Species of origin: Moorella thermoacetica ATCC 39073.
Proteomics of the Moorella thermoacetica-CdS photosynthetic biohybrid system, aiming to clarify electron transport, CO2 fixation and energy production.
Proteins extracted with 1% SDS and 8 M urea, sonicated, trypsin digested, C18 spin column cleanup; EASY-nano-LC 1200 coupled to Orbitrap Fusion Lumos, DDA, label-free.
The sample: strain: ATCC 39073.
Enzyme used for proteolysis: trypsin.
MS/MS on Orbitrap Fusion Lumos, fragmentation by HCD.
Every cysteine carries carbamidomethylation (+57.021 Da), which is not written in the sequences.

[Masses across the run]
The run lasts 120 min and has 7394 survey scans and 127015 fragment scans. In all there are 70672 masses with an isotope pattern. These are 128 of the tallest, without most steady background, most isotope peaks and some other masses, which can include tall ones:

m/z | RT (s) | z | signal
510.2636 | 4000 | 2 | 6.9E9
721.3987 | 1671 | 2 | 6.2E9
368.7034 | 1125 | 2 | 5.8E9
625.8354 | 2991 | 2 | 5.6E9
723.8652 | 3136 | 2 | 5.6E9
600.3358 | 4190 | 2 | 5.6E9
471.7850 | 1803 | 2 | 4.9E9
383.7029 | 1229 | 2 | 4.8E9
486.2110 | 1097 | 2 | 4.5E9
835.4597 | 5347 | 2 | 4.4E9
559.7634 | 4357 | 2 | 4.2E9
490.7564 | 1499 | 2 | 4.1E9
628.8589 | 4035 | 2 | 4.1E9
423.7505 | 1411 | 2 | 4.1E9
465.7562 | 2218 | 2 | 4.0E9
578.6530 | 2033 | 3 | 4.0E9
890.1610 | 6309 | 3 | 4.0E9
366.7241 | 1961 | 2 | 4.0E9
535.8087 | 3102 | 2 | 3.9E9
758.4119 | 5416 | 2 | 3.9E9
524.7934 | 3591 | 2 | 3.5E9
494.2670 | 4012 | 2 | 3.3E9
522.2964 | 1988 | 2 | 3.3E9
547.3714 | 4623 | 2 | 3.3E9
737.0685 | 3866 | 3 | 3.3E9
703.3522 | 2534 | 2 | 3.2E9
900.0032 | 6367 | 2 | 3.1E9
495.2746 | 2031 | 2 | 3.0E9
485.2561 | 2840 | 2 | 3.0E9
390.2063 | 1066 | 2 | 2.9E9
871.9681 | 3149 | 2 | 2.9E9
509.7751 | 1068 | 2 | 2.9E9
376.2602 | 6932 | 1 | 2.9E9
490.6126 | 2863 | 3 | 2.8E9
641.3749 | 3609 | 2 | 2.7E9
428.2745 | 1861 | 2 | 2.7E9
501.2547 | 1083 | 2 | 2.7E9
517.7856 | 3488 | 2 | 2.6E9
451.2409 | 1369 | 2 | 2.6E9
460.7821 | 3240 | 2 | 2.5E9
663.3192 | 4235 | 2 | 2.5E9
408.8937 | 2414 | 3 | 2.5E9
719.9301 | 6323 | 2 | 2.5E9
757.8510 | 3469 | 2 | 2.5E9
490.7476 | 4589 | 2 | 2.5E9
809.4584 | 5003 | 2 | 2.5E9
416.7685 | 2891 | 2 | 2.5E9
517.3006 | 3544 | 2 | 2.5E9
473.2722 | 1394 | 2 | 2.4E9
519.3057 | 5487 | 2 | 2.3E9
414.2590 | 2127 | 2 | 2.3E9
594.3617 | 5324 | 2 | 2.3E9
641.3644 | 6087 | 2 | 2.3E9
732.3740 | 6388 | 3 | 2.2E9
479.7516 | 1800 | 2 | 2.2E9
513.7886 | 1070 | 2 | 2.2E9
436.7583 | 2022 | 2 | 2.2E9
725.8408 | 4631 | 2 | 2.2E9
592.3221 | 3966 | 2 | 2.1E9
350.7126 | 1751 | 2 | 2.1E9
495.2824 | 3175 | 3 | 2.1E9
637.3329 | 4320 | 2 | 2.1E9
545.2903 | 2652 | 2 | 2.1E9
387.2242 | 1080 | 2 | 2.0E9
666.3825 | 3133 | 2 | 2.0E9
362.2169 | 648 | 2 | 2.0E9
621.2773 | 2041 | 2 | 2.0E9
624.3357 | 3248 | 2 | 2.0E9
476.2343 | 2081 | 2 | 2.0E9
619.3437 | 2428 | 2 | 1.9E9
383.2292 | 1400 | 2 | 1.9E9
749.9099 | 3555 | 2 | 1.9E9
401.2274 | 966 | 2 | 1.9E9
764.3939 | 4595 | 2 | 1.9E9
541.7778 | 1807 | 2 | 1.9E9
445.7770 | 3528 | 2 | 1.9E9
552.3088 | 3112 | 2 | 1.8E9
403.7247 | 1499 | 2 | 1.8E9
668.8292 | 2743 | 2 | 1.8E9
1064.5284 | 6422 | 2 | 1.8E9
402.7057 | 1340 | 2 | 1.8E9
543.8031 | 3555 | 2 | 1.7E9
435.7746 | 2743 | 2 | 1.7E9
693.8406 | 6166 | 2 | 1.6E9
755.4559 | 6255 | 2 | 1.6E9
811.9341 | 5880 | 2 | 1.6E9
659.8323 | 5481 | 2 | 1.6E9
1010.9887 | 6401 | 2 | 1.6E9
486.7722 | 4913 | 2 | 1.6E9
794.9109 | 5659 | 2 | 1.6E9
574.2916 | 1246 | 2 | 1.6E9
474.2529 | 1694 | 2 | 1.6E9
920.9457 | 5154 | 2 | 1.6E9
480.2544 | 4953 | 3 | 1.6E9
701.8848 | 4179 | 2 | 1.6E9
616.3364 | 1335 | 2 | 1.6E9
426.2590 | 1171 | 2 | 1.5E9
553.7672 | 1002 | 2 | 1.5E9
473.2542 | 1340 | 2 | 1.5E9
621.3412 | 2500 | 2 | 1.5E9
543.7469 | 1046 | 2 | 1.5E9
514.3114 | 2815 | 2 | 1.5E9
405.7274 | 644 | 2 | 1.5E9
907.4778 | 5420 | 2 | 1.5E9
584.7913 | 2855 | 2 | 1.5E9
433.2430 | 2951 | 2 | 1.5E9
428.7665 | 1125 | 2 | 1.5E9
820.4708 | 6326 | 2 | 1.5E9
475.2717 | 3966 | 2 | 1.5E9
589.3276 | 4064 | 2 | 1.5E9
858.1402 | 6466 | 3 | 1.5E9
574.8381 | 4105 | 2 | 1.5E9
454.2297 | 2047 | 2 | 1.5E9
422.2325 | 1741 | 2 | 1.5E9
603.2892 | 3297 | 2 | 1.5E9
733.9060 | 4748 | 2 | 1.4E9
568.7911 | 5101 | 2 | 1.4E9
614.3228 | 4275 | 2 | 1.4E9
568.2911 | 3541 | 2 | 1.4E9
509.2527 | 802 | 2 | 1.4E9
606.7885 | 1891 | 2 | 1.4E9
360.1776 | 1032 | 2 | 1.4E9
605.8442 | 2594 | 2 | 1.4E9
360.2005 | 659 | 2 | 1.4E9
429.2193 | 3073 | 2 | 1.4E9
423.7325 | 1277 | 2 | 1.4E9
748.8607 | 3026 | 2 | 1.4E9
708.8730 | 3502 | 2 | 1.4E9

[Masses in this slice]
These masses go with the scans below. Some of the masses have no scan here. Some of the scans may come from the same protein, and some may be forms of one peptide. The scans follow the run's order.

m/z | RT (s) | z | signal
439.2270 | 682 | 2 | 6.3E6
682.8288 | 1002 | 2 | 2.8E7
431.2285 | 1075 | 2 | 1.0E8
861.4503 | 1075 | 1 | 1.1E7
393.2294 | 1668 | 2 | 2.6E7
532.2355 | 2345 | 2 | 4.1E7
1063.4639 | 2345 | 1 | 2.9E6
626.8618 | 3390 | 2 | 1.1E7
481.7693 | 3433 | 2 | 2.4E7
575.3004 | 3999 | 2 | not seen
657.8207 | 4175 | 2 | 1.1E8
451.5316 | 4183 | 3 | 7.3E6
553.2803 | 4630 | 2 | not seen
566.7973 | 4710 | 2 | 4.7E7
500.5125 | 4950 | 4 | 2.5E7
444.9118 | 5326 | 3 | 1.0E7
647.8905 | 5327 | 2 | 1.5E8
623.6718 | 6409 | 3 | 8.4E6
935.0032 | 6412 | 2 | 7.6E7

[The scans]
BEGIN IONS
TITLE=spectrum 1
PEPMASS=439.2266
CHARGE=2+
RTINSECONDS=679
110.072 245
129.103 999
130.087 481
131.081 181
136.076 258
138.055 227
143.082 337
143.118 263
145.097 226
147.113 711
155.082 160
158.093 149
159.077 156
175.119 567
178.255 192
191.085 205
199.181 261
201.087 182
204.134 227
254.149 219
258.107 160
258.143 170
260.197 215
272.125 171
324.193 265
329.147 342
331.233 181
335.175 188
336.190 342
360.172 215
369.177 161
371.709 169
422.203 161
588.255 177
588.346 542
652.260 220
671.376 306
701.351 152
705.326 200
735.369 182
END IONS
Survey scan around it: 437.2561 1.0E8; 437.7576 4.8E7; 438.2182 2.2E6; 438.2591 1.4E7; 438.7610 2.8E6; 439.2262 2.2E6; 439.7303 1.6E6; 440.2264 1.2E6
Proposed peptides:
  AAM[+15.9949]GAEAIK: confident
From: DNA-directed RNA polymerase subunit beta' (rpoC, Q2RFP0)
Marked peaks: 129.103 y1-H2O, 130.087 y1-NH3, 143.082 b2, 147.113 y1, 258.107 int(GAE), 260.197 y2, 272.125 int(AEA), 329.147 int(GAEA), 331.233 y3, 671.376 y7-CH4SO, 735.369 y7

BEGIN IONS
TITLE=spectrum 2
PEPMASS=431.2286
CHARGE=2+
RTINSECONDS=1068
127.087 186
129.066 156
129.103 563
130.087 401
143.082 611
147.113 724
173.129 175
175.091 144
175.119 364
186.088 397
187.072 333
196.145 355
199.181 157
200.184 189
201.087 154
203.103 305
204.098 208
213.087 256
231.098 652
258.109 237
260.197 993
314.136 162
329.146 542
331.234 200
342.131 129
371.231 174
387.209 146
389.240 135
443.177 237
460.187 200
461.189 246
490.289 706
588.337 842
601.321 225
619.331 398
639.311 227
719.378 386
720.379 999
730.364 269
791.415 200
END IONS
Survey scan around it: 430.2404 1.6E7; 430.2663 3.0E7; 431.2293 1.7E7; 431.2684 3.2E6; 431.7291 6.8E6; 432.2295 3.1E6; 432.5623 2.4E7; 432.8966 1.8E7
Against scan 1, this peptide measures about 16.00 Da lighter. The peaks in common include scan 1's b2, y1, y2 and y3. Moved by the same mass: that scan's y7 to 719.378.
Proposed peptides:
  AAMGAEAIK: confident
From: DNA-directed RNA polymerase subunit beta' (rpoC, Q2RFP0)
Marked peaks: 129.103 y1-H2O, 130.087 y1-NH3, 143.082 b2, 147.113 y1, 258.109 int(GAE), 260.197 y2, 329.146 int(GAEA), 331.234 y3, 588.337 y6, 719.378 y7

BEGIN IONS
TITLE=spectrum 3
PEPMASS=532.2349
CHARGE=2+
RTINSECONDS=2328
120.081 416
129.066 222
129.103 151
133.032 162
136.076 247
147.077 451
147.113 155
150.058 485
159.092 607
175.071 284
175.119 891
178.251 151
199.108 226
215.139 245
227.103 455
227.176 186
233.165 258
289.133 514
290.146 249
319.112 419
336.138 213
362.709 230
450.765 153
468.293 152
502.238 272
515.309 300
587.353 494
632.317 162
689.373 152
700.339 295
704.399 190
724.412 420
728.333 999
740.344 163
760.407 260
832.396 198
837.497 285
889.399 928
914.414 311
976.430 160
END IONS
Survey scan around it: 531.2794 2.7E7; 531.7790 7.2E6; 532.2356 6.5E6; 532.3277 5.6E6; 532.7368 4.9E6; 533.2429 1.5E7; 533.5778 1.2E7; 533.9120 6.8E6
Proposed peptides:
  SSGNRPEWM: confident
From: DNA-directed RNA polymerase subunit beta' (rpoC, Q2RFP0)
Marked peaks: 147.077 a2, 150.058 y1, 159.092 imm(W), 175.071 b2, 336.138 y2, 502.238 b5, 700.339 a7, 728.333 b7, 889.399 y7, 914.414 b8, 976.430 y8

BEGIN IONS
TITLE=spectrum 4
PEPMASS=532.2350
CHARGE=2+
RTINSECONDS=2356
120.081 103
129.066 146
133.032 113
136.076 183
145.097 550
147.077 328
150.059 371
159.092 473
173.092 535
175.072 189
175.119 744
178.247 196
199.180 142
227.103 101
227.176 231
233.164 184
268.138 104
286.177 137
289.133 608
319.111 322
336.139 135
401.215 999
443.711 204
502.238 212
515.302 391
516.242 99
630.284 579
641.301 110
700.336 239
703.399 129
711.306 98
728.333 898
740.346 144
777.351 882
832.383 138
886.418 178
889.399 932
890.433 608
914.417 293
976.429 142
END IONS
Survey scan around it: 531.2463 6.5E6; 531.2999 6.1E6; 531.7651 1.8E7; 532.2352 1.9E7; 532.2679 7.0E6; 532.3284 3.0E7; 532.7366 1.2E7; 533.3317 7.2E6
Same precursor as scan 3 and at about the same time. The peaks in common include that scan's b2, b5, b7, b8, y1, y2, y7 and y8.
Proposed peptides:
  SSGNRPEWM: confident
From: DNA-directed RNA polymerase subunit beta' (rpoC, Q2RFP0)
Marked peaks: 147.077 a2, 150.059 y1, 159.092 imm(W), 175.072 b2, 336.139 y2, 502.238 b5, 700.336 a7, 711.306 b7-NH3, 728.333 b7, 832.383 y6, 886.418 a8, 889.399 y7, 914.417 b8, 976.429 y8

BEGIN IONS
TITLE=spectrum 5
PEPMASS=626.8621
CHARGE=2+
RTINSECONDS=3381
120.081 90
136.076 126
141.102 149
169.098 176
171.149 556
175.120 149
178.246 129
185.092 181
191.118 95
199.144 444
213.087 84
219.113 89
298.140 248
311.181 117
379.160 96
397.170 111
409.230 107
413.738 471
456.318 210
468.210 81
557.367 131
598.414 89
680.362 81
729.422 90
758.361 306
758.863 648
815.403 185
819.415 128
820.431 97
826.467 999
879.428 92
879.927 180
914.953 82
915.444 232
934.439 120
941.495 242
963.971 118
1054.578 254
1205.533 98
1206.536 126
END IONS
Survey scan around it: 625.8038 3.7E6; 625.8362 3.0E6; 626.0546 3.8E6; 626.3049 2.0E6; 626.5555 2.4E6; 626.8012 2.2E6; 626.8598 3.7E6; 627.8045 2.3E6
Proposed peptides:
  VVIDPGDTPLVK: confident
From: DNA-directed RNA polymerase subunit beta' (rpoC, Q2RFP0)
Marked peaks: 171.149 a2, 185.092 int(DP-CO), 199.144 b2, 213.087 int(DP), 413.738 y8^2+, 456.318 y4, 468.210 int(PGDTP), 557.367 y5, 826.467 y8, 941.495 y9, 1054.578 y10

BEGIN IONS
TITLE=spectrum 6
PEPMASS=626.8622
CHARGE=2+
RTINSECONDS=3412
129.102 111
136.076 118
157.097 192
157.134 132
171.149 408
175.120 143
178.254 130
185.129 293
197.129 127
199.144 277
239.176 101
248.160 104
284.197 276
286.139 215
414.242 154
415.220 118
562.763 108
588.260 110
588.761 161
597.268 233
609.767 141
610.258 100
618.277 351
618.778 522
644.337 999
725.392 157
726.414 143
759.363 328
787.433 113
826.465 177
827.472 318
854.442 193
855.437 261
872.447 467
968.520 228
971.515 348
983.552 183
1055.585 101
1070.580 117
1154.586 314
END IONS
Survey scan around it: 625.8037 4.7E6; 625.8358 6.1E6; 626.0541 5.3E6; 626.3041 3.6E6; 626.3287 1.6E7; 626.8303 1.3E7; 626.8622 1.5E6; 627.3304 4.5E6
Proposed peptides:
  VVIDPGDTPLVK: tentative
From: DNA-directed RNA polymerase subunit beta' (rpoC, Q2RFP0), if the peptide is right
Marked peaks: 129.102 y1-H2O, 171.149 a2, 199.144 b2, 826.465 y8

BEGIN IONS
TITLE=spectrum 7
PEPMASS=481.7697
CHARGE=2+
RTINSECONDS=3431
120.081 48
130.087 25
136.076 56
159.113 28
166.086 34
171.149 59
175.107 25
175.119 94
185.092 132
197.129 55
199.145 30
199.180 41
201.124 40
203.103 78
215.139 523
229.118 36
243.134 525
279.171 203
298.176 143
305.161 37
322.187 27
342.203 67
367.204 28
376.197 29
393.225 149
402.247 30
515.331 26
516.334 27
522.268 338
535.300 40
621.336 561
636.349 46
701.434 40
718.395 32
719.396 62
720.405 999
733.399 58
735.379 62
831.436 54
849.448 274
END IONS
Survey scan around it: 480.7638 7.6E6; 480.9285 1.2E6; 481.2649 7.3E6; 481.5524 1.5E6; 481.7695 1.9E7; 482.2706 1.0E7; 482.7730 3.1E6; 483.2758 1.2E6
Proposed peptides:
  LEVVEAFR: confident
From: DNA-directed RNA polymerase subunit beta' (rpoC, Q2RFP0)
Marked peaks: 120.081 imm(F), 171.149 int(VV-CO), 175.119 y1, 199.145 int(VV), 201.124 int(EV-CO), 215.139 a2, 229.118 int(EV), 243.134 b2, 305.161 y2-NH3, 322.187 y2, 342.203 b3, 376.197 y3-NH3, 393.225 y3, 522.268 y4, 621.336 y5, 720.405 y6, 831.436 y7-H2O, 849.448 y7

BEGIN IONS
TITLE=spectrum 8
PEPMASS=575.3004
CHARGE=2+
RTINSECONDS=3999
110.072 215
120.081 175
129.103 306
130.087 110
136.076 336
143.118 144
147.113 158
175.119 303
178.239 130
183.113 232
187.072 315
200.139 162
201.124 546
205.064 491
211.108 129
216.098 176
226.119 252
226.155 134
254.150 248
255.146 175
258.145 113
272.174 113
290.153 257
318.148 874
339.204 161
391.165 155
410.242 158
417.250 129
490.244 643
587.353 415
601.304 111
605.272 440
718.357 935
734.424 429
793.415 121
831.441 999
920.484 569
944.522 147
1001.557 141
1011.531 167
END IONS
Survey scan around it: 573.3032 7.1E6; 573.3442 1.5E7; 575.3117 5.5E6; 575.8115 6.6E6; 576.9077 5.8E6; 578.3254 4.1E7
Proposed peptides:
  M[+15.9949]GLILDMSPR at M+1: fairly confident
From: DNA-directed RNA polymerase subunit beta' (rpoC, Q2RFP0)
Marked peaks: 175.119 y1, 205.064 b2, 254.150 b3-CH4SO, 255.146 y2-NH3, 272.174 y2, 290.153 a3, 318.148 b3, 490.244 y4, 605.272 y5, 718.357 y6, 831.441 y7, 944.522 y8

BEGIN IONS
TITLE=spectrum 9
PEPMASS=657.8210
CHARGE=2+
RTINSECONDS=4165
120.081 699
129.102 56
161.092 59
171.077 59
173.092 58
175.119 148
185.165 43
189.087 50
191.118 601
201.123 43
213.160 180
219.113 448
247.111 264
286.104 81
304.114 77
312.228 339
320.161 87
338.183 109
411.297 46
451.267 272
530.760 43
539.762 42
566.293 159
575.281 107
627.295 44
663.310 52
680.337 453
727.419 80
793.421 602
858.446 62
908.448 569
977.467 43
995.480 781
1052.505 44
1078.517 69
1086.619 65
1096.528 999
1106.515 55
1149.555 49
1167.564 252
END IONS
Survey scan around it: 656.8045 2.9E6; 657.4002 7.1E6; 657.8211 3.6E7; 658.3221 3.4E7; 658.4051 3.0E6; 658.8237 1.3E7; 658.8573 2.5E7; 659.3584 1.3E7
Proposed peptides:
  FATSDLNDLYR: confident
From: DNA-directed RNA polymerase subunit beta' (rpoC, Q2RFP0)
Marked peaks: 120.081 imm(F), 161.092 int(TS-CO), 171.077 int(TS-H2O), 173.092 int(AT), 175.119 y1, 189.087 int(TS), 191.118 a2, 219.113 b2, 286.104 int(TSD-H2O), 304.114 int(TSD), 320.161 b3, 338.183 y2, 451.267 y3, 539.762 y9-H2O^2+, 566.293 y4, 575.281 y10-H2O^2+, 663.310 y5-NH3, 680.337 y5, 793.421 y6, 908.448 y7, 977.467 b9, 995.480 y8, 1078.517 y9-H2O, 1096.528 y9, 1149.555 y10-H2O, 1167.564 y10

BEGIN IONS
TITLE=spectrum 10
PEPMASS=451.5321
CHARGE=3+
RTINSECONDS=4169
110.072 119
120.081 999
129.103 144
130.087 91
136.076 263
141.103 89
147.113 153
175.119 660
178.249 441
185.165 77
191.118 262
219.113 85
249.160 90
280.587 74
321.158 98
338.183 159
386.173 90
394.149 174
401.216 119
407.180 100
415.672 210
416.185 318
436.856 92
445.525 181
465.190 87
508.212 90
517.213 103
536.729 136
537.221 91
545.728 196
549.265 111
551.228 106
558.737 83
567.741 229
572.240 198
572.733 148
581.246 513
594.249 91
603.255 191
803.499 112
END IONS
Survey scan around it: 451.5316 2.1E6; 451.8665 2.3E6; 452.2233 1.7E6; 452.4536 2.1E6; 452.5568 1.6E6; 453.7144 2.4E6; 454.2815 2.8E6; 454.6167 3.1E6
Relative to scan 9, the neutral mass is about 37.95 Da heavier. The peaks in common include that scan's b2, y1 and y2.
Proposed peptides:
  FATSDLNDLYR and a calcium ion in place of two protons (+37.947 Da), position not fixed by the fragments: fairly confident
From: DNA-directed RNA polymerase subunit beta' (rpoC, Q2RFP0)
Marked peaks: 120.081 imm(F), 136.076 imm(Y), 175.119 y1, 191.118 a2, 219.113 b2, 321.158 y2-NH3, 338.183 y2, 445.525 precursor-H2O^3+, 465.190 y7-NH3^2+, 508.212 y8-H2O^2+, 517.213 y8^2+, 549.265 y4-NH3, 558.737 y9-H2O^2+, 567.741 y9^2+, 594.249 y10-H2O^2+, 603.255 y10^2+

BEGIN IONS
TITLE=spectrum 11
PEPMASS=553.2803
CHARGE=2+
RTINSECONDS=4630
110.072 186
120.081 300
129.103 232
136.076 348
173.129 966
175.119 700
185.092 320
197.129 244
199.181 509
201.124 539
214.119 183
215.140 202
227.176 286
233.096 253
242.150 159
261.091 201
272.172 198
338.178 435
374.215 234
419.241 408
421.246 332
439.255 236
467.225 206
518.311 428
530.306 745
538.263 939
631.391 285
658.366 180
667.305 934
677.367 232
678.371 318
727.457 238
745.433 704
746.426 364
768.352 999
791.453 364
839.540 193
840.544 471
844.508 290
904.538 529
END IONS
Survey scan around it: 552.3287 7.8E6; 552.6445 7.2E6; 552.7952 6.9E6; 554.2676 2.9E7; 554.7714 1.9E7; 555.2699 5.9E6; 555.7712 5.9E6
Proposed peptides:
  [-17.0265]-QLLTEAEYR: confident
From: DNA-directed RNA polymerase subunit beta' (rpoC, Q2RFP0)
Marked peaks: 136.076 imm(Y), 175.119 y1, 197.129 a2, 421.246 b4-H2O, 439.255 b4, 467.225 y3, 538.263 y4, 667.305 y5, 768.352 y6

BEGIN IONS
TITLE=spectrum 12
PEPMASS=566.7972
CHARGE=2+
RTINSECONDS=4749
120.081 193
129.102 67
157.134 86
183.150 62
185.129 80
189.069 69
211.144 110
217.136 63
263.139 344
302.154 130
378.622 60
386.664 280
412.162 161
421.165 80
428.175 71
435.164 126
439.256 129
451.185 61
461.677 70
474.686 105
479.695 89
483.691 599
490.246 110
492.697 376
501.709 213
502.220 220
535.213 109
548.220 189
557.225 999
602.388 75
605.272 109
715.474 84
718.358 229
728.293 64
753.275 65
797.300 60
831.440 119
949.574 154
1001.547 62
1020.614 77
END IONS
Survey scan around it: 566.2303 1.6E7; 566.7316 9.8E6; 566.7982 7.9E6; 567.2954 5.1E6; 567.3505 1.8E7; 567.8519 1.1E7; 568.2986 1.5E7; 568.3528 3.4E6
Proposed peptides:
  MGLILDMSPR: fairly confident
From: DNA-directed RNA polymerase subunit beta' (rpoC, Q2RFP0)
Marked peaks: 189.069 b2, 302.154 b3, 490.246 y4, 605.272 y5, 718.358 y6, 831.440 y7, 1001.547 y9
Probably mixed in: IASFLLTAVAK/2 at m/z 567.35, with 185.129 b2, 602.388 y6, 715.474 y7, 949.574 y9, 1020.614 y10

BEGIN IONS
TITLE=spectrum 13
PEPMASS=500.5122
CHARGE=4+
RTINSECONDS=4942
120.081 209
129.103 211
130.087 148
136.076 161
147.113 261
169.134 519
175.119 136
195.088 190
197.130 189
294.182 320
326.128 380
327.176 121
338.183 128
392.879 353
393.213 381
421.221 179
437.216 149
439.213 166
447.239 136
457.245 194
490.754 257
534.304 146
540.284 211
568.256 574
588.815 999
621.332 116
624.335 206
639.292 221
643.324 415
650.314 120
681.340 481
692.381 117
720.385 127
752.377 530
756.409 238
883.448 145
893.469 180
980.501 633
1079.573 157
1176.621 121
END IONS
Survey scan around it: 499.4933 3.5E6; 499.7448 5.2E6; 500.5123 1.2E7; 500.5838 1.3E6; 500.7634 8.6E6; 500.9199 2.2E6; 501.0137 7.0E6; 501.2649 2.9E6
Proposed peptides:
  MGHIELAAPVSHIWYFK: confident
From: DNA-directed RNA polymerase subunit beta' (rpoC, Q2RFP0)
Marked peaks: 120.081 imm(F), 129.103 y1-H2O, 130.087 y1-NH3, 136.076 imm(Y), 147.113 y1, 169.134 int(PV-CO), 195.088 int(GH), 197.130 int(PV), 294.182 y2, 326.128 b3, 338.183 int(SHI), 392.879 y9^3+, 393.213 y9^3+ M+1, 421.221 int(PVSH), 437.216 int(GHIE), 439.213 b4, 447.239 y6^2+, 457.245 y3, 490.754 y7^2+, 534.304 int(PVSHI), 540.284 y8^2+, 568.256 b5, 588.815 y9^2+, 624.335 y10^2+, 643.324 y4, 681.340 b6, 720.385 int(PVSHIW), 752.377 b7, 756.409 y5, 893.469 y6, 980.501 y7, 1079.573 y8, 1176.621 y9

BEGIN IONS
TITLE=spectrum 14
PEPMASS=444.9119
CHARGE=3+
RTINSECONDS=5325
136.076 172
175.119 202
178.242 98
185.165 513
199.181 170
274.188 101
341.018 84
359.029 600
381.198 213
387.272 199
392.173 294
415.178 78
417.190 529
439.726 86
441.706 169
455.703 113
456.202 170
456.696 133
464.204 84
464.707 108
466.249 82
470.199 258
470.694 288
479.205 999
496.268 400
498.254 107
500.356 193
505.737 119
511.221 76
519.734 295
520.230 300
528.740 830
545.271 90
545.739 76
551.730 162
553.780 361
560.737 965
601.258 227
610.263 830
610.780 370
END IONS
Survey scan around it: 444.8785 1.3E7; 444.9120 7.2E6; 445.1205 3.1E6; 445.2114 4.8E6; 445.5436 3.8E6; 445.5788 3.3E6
Proposed peptides:
  LLDLGAPDIIVR + a calcium ion in place of two protons (+37.947 Da) (site open): fairly confident
From: DNA-directed RNA polymerase subunit beta' (rpoC, Q2RFP0)
Marked peaks: 175.119 y1, 199.181 a2, 274.188 y2, 387.272 y3, 439.726 y8^2+, 496.268 y9^2+, 500.356 y4, 545.271 y10-NH3^2+, 553.780 y10^2+

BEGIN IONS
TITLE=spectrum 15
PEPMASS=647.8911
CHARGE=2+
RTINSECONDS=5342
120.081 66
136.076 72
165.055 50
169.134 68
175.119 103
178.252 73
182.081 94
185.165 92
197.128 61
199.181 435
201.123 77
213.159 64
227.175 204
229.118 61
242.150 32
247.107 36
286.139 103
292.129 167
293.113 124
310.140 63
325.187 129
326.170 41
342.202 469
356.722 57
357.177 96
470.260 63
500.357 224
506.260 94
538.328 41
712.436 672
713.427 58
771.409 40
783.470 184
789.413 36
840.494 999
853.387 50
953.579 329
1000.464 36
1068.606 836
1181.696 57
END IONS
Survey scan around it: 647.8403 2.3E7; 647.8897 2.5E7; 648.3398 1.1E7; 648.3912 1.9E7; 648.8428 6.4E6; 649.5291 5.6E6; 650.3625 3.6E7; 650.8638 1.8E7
Proposed peptides:
  LLDLGAPDIIVR: confident
From: DNA-directed RNA polymerase subunit beta' (rpoC, Q2RFP0)
Marked peaks: 175.119 y1, 185.165 int(IV-CO), 199.181 a2, 201.123 int(LD-CO), 213.159 int(IV), 227.175 b2, 229.118 int(LD), 242.150 int(LGA), 286.139 int(DLG), 326.170 int(PDI), 342.202 b3, 356.722 y6^2+, 357.177 int(DLGA), 500.357 y4, 712.436 y6, 783.470 y7, 840.494 y8, 953.579 y9, 1068.606 y10, 1181.696 y11

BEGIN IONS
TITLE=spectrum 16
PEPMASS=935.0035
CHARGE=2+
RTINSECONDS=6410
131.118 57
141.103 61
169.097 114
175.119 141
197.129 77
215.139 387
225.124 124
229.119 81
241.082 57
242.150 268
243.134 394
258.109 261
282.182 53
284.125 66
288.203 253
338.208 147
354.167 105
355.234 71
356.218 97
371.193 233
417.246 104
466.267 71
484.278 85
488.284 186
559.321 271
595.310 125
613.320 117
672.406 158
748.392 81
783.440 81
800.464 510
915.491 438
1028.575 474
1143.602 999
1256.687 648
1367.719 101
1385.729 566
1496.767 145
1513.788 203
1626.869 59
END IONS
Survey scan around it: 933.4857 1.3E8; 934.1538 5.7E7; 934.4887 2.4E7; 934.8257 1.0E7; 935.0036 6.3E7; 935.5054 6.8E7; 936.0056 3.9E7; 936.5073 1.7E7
Proposed peptides:
  ELLQEIDLDQLAAELR: confident
From: DNA-directed RNA polymerase subunit beta' (rpoC, Q2RFP0)
Marked peaks: 175.119 y1, 215.139 a2, 225.124 b2-H2O, 229.119 int(ID), 242.150 int(LQ), 243.134 b2, 258.109 int(QE), 288.203 y2, 338.208 b3-H2O, 355.234 int(LLQ), 356.218 b3, 371.193 int(LQE), 417.246 y3, 466.267 b4-H2O, 484.278 b4, 488.284 y4, 559.321 y5, 595.310 b5-H2O, 613.320 b5, 672.406 y6, 748.392 y13-H2O^2+, 783.440 y7-NH3, 800.464 y7, 915.491 y8, 1028.575 y9, 1143.602 y10, 1256.687 y11, 1367.719 y12-H2O, 1385.729 y12, 1496.767 y13-NH3, 1513.788 y13, 1626.869 y14

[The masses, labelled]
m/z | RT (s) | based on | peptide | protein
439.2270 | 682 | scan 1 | AAM[+15.9949]GAEAIK | rpoC
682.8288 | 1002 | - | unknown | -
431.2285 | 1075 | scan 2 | AAMGAEAIK | rpoC
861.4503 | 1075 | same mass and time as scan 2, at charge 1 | AAMGAEAIK | rpoC
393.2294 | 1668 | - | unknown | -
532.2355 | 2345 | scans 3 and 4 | SSGNRPEWM | rpoC
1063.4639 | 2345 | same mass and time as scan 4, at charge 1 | SSGNRPEWM | rpoC
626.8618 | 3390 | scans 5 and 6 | VVIDPGDTPLVK | rpoC
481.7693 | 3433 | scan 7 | LEVVEAFR | rpoC
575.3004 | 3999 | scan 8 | M[+15.9949]GLILDMSPR at M+1 | rpoC
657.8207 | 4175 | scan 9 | FATSDLNDLYR | rpoC
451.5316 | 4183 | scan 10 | FATSDLNDLYR, carrying a calcium ion in place of two protons (+37.947 Da) at an undetermined site | rpoC
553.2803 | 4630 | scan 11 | [-17.0265]-QLLTEAEYR | rpoC
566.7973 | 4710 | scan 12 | MGLILDMSPR | rpoC
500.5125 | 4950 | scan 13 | MGHIELAAPVSHIWYFK | rpoC
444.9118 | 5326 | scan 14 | LLDLGAPDIIVR + a calcium ion in place of two protons (+37.947 Da) (site open) | rpoC
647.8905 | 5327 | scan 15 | LLDLGAPDIIVR | rpoC
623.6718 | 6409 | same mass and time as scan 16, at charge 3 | ELLQEIDLDQLAAELR | rpoC
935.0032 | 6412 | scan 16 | ELLQEIDLDQLAAELR | rpoC

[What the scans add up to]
- Scans 1, 2, 3, 4, 5, 7, 8, 9, 10, 11, 12, 13, 14, 15 and 16: 10 peptides of DNA-directed RNA polymerase subunit beta' (rpoC, Q2RFP0). These scans cover residues 92-108, 114-123, 135-146, 148-156, 168-192, 210-226, 249-259 and 271-282 of its 1164 residues. Scan 6 may belong here too.